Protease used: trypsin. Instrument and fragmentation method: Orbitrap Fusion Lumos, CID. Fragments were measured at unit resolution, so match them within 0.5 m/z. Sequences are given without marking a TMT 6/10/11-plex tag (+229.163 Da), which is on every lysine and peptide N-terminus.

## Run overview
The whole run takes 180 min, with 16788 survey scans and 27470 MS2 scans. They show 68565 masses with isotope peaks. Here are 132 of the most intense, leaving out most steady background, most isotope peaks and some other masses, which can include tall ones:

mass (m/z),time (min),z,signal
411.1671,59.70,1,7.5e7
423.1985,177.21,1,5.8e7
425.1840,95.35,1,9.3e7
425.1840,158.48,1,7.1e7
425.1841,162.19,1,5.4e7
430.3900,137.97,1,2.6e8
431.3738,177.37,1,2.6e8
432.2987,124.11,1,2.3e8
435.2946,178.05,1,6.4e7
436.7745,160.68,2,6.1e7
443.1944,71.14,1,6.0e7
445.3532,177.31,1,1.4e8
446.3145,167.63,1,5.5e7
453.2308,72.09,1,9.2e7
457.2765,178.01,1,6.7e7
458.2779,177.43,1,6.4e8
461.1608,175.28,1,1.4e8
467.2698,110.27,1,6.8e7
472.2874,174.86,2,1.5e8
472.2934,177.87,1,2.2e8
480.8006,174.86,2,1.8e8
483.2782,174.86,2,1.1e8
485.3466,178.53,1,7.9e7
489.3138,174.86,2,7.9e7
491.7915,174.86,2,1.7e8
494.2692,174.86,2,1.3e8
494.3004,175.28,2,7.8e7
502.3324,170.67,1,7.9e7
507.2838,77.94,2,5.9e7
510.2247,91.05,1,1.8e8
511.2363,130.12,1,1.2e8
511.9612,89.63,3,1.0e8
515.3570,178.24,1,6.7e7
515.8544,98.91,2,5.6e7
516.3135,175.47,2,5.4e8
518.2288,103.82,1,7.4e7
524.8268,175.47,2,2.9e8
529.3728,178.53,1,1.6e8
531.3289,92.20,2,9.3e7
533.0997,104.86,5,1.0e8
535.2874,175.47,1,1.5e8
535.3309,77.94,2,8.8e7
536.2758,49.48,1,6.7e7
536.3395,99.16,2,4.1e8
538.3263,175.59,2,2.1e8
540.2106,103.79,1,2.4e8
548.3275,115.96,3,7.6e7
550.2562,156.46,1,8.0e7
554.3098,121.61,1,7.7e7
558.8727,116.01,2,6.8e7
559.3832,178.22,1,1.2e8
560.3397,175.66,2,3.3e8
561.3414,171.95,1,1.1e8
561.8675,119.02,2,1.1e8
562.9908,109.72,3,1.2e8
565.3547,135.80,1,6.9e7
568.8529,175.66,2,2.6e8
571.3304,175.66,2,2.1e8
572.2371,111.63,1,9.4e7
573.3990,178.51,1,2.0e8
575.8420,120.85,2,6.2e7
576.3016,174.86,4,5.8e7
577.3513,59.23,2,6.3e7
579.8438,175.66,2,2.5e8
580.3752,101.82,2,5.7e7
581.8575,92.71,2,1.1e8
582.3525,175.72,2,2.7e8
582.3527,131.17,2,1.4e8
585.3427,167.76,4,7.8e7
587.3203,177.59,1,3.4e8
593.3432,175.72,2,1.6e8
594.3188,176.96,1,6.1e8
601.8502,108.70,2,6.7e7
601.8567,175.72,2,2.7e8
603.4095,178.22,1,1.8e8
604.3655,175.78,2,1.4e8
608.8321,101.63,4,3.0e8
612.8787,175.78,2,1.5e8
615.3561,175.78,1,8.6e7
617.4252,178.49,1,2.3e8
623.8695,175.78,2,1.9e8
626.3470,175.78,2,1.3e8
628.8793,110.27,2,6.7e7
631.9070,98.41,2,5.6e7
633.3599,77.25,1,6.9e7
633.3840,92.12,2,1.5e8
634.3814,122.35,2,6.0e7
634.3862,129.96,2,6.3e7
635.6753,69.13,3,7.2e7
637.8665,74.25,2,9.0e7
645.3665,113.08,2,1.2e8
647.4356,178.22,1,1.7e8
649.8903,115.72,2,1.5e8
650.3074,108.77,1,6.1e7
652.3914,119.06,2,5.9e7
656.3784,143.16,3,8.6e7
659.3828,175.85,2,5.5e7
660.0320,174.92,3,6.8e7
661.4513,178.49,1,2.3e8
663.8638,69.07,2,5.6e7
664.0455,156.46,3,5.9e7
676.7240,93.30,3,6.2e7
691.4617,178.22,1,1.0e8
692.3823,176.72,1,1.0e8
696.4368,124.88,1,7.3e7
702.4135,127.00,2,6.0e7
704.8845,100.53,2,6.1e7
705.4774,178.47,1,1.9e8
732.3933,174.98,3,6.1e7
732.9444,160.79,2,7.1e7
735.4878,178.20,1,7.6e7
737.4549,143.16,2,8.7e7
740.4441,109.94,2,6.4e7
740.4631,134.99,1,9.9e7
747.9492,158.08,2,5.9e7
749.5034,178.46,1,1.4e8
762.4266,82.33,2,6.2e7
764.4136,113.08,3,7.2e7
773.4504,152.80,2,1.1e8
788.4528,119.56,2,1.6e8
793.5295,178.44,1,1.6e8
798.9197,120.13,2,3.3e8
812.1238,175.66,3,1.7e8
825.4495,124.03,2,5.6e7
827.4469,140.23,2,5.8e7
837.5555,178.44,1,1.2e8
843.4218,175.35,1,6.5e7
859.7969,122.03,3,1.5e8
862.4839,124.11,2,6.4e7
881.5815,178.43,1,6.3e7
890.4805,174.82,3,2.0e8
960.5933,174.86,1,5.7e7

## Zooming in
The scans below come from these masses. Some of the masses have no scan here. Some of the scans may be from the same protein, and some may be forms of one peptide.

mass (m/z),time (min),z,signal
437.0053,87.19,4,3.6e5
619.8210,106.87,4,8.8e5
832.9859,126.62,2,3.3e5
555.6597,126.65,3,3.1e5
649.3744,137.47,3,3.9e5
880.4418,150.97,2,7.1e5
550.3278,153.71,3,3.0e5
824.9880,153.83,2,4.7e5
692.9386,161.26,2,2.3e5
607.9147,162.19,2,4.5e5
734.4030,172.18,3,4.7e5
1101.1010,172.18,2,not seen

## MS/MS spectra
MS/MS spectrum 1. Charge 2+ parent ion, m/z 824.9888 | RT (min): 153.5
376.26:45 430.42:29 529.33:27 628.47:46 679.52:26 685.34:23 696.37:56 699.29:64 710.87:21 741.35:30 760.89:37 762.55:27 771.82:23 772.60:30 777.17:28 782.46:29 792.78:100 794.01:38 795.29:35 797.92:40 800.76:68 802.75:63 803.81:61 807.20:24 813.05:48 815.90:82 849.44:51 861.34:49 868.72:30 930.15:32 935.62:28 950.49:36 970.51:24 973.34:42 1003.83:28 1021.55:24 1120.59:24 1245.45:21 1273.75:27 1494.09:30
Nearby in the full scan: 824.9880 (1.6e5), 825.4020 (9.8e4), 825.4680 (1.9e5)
Fragment assignments: 376.26 (y1 +K); 679.52 (y4 +GMD); 849.44 (y6 +GI); 950.49 (y7 +T); 1021.55 (y8 +A); 1120.59 (y9 +V); 430.42 (b2 +VT); 529.33 (b3 +V); 628.47 (b4 +V); 699.29 (b5 +A); 800.76 (b6 +T); 970.51 (b8 +GI); 1273.75 (b11 +GMD); 782.46 (b6-H2O); 815.90 (precursor-H2O^2+)
Peptide candidates:
1. VTVVATGIGMDK (99%)

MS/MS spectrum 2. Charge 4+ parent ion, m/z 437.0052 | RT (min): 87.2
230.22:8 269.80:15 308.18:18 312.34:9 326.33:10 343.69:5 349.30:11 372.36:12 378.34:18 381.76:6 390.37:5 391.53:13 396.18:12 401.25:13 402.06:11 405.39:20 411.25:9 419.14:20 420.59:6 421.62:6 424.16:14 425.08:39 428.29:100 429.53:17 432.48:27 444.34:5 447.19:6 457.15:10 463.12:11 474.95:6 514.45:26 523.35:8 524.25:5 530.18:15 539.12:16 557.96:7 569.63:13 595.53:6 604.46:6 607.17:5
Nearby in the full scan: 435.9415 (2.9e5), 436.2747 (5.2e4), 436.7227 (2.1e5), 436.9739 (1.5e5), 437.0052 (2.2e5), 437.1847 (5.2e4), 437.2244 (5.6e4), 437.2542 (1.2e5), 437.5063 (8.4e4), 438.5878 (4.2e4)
Fragment assignments: 401.25 (y3 +LIR); 419.14 (y7^2+); 604.46 (y10^2+ +LQE); 424.16 (b2 +GH); 269.80 (b3^2+ +N); 326.33 (b4^2+ +L); 390.37 (b5^2+ +Q); 523.35 (b7^2+ +EH); 396.18 (a2); 514.45 (y4 or b7-H2O^2+)
Peptide candidates:
1. GHNLQEHSVILIR (99%)

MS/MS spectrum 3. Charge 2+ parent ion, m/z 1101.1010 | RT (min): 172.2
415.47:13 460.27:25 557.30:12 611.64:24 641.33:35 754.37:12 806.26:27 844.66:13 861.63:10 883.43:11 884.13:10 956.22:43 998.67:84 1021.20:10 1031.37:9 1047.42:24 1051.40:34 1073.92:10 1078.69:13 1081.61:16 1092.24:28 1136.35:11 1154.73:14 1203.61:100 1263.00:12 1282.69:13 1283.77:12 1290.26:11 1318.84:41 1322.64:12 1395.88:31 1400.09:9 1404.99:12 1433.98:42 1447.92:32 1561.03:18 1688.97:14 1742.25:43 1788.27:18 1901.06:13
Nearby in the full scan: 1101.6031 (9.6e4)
Fragment assignments: 460.27 (y4); 806.26 (y8); 1047.42 (y10 +QI); 1203.61 (y12 +GV); 1318.84 (y13 +D); 1447.92 (y14 +E); 1561.03 (y15 +L); 1688.97 (y16 +Q); 1788.27 (y17 +V); 1901.06 (y18 +I); 641.33 (b4); 754.37 (b5 +L); 883.43 (b6 +E); 998.67 (b7 +D); 1154.73 (b9 +GV); 1282.69 (b10 +Q); 1395.88 (b11 +I); 1742.25 (b15); 557.30 (y5-H2O); 1092.24 (precursor-H2O^2+); 1283.77 (b10 iso1)
Peptide candidates:
1. AIVQLEDGVQISSGDTLAR (99%)

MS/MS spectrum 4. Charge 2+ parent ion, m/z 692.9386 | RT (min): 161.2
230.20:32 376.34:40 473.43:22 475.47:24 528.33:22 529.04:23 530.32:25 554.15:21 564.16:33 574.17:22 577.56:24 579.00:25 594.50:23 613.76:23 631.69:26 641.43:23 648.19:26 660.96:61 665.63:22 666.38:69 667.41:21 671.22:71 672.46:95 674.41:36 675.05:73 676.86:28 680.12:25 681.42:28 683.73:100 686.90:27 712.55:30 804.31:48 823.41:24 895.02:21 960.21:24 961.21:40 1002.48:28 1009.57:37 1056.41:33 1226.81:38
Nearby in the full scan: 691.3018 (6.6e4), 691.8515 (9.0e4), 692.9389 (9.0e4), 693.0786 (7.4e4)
Fragment assignments: 376.34 (y1 +K); 475.47 (y2 +V); 574.17 (y3 +V); 528.33 (b4); 1009.57 (b8); 683.73 (precursor-H2O^2+)
Peptide candidates:
1. IGAGPWVVK (90%)

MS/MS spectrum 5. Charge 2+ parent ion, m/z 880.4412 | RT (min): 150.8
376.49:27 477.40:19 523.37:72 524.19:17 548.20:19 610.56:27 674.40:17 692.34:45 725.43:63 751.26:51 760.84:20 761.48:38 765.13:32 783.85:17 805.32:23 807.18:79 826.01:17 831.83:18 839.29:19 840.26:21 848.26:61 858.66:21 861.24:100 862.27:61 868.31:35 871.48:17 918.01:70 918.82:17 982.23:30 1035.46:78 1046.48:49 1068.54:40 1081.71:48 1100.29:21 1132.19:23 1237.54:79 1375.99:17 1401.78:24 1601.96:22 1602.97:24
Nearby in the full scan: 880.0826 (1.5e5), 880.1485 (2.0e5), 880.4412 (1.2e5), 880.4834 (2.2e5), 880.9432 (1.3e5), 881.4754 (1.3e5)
Fragment assignments: 523.37 (y2 +FK); 725.43 (y4 +SD); 840.26 (y5 +D); 477.40 (y6^2+ +L); 1068.54 (y7 +N(+0.98)); 1401.78 (y10 +FAD); 692.34 (b4); 1035.46 (b7 +N(+0.98)LD); 1237.54 (b9 +SD); 674.40 (b4-H2O); 871.48 (precursor-H2O^2+); 524.19 (y2 iso1)
Peptide candidates:
1. EFADN(+0.98)LDSDFK (99%)

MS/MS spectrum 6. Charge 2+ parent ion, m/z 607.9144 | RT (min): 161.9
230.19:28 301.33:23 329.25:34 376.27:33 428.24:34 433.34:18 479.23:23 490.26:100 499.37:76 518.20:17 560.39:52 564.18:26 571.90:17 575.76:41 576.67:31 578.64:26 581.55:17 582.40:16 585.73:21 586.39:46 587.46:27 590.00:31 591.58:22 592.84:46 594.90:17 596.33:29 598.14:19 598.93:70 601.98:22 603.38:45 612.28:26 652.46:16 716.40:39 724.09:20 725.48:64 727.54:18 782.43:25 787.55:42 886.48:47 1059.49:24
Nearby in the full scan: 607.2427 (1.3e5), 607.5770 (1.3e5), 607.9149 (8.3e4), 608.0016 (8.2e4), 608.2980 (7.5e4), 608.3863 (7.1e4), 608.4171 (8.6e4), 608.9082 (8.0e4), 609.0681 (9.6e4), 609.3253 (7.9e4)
Fragment assignments: 376.27 (y1 +K); 433.34 (y2 +G); 490.26 (y3 +G); 603.38 (y4 +L); 716.40 (y5 +L); 787.55 (y6 +A); 886.48 (y7 +V); 329.25 (b1 +V); 428.24 (b2 +V); 499.37 (b3 +A); 612.28 (b4 +L); 725.48 (b5 +L); 782.43 (b6 +G); 301.33 (a1); 598.93 (precursor-H2O^2+)
Peptide candidates:
1. VVALLGGK (99%)

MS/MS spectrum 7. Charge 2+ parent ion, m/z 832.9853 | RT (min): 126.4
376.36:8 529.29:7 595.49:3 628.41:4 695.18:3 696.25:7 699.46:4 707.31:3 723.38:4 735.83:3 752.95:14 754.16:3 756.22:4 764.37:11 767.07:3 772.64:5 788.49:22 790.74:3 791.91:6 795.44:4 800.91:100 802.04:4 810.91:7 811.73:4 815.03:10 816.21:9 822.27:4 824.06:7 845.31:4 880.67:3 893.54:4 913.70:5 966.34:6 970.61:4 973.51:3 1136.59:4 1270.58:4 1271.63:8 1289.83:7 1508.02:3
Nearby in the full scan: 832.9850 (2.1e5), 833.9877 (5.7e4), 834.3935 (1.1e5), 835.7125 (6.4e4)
Relative to scan 1, this peptide measures about 15.99 Da heavier. Shared peaks include scan 1's b3, b4, b5, b6, b8 and y1. Moved by the same mass: that scan's b11 to 1289.83, y4 to 695.18, y7 to 966.34, y9 to 1136.59.
Fragment assignments: 376.36 (y1 +K); 695.18 (y4 +GM(+15.99)D); 966.34 (y7 +TGI); 1136.59 (y9 +VA); 529.29 (b3 +VTV); 628.41 (b4 +V); 699.46 (b5 +A); 800.91 (b6 +T); 970.61 (b8 +GI); 1289.83 (b11 +GM(+15.99)D); 1271.63 (b11-H2O); 824.06 (precursor-H2O^2+); 802.04 (b6 iso1)
Peptide candidates:
1. VTVVATGIGM(+15.99)DK (98%)

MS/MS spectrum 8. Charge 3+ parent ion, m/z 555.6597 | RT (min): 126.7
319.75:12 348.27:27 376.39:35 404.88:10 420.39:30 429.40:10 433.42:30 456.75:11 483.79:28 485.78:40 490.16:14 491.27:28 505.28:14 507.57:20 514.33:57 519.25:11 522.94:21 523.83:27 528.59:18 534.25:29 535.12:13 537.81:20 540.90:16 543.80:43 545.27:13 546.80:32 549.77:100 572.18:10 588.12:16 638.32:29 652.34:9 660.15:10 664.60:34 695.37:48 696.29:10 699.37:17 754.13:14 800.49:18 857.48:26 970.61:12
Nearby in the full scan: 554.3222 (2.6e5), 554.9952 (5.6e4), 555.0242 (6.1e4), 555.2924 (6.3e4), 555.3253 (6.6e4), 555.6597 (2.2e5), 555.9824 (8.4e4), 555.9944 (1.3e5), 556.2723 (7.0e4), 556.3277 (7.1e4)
Same neutral mass as scan 7, in a different charge state and at about the same time. Recurring here: scan 7's b5, b6, b8, y1 and y4.
Fragment assignments: 376.39 (y1 +K); 491.27 (y2 +D); 638.32 (y3 +M(+15.99)); 319.75 (y3^2+); 695.37 (y4 +G); 348.27 (y4^2+); 404.88 (y5^2+ +I); 433.42 (y6^2+ +G); 483.79 (y7^2+ +T); 519.25 (y8^2+ +A); 699.37 (b5); 800.49 (b6 +T); 857.48 (b7 +G); 429.40 (b7^2+); 970.61 (b8 +I); 485.78 (b8^2+); 514.33 (b9^2+ +G); 588.12 (b10^2+ +M(+15.99)); 420.39 (b7-H2O^2+); 505.28 (b9-H2O^2+); 549.77 (precursor-H2O^3+); 696.29 (y4 iso1)
Peptide candidates:
1. VTVVATGIGM(+15.99)DK (99%)

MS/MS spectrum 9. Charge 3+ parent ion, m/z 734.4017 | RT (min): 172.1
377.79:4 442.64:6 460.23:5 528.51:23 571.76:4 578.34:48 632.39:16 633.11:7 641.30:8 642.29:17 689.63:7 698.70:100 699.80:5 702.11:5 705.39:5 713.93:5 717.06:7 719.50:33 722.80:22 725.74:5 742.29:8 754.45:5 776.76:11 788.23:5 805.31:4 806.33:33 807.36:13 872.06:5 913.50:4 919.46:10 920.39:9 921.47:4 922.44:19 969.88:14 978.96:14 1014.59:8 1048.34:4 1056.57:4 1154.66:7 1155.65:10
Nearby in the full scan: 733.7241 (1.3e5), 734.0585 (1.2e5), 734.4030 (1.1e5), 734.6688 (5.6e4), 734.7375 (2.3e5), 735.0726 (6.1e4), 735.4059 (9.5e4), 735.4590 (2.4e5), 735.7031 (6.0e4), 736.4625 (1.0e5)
The same neutral mass as scan 3, in a different charge state and at about the same time. Shared peaks include that scan's b4, b5, b9 and y8.
Fragment assignments: 632.39 (y6); 719.50 (y7 +S); 806.33 (y8 +S); 919.46 (y9 +I); 641.30 (b4); 754.45 (b5 +L); 528.51 (b8^2+ +EDG); 1154.66 (b9 +V); 642.29 (b10^2+ +Q); 698.70 (b11^2+ +I); 922.44 (b16^2+); 978.96 (b17^2+ +L); 689.63 (b11-H2O^2+); 776.76 (b13-H2O^2+); 807.36 (y8 iso1)
Peptide candidates:
1. AIVQLEDGVQISSGDTLAR (90%)

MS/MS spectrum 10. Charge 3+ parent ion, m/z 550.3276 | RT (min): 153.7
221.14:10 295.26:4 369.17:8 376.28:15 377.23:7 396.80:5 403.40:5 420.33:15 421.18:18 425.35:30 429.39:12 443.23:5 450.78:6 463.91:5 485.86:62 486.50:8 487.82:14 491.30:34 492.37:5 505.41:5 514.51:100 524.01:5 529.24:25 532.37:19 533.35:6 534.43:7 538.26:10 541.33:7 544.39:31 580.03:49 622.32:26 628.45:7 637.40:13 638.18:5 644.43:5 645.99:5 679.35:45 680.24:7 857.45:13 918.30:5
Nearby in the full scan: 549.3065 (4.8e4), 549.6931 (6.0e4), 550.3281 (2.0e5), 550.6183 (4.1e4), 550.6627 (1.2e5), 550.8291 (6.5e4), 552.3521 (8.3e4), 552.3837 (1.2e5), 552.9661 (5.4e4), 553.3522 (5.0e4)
Same neutral mass as scan 1, at another charge and at about the same time. Recurring here: that scan's b3, b4, y1 and y4.
Fragment assignments: 376.28 (y1 +K); 491.30 (y2 +D); 622.32 (y3 +M); 679.35 (y4 +G); 396.80 (y5^2+ +I); 425.35 (y6^2+ +G); 529.24 (b3 +VTV); 628.45 (b4 +V); 857.45 (b7 +ATG); 429.39 (b7^2+); 485.86 (b8^2+ +I); 514.51 (b9^2+ +G); 580.03 (b10^2+ +M); 637.40 (b11^2+ +D); 420.33 (b7-H2O^2+); 505.41 (b9-H2O^2+); 544.39 (precursor-H2O^3+); 492.37 (y2 iso1); 680.24 (y4 iso1)
Peptide candidates:
1. VTVVATGIGMDK (99%)

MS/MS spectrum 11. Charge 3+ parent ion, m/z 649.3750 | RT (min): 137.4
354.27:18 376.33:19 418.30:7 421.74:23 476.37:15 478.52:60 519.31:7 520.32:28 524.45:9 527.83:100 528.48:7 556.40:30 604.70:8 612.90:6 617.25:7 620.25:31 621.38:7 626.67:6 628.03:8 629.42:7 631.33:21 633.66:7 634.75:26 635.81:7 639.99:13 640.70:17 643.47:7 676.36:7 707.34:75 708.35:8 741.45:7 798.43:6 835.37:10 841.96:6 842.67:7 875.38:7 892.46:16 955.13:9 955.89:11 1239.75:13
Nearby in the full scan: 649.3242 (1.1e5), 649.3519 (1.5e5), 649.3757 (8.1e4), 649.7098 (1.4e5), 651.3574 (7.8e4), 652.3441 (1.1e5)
Fragment assignments: 376.33 (y1 +K); 707.34 (y4 +PAY); 354.27 (y4^2+); 835.37 (y5 +Q); 418.30 (y5^2+); 892.46 (y6 +G); 421.74 (b7^2+); 478.52 (b8^2+ +I); 527.83 (b9^2+ +V); 556.40 (b10^2+ +G); 1239.75 (b11 +Q); 620.25 (b11^2+); 875.38 (y6-NH3); 643.47 (precursor-H2O^3+); 708.35 (y4 iso1)
Peptide candidates:
1. N(+0.98)GALNAAIVGQPAYK (65%)
2. NGALN(+0.98)AAIVGQPAYK (15%)
The doubt is over which residue is modified.

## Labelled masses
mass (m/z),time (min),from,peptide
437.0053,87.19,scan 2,GHNLQEHSVILIR
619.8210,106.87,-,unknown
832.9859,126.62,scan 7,VTVVATGIGM(+15.99)DK
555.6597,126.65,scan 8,VTVVATGIGM(+15.99)DK
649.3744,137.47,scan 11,N(+0.98)GALNAAIVGQPAYK (site uncertain)
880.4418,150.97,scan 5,EFADN(+0.98)LDSDFK
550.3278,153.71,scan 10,VTVVATGIGMDK
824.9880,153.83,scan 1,VTVVATGIGMDK
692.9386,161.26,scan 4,IGAGPWVVK
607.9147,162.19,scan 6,VVALLGGK
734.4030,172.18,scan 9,AIVQLEDGVQISSGDTLAR
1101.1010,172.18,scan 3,AIVQLEDGVQISSGDTLAR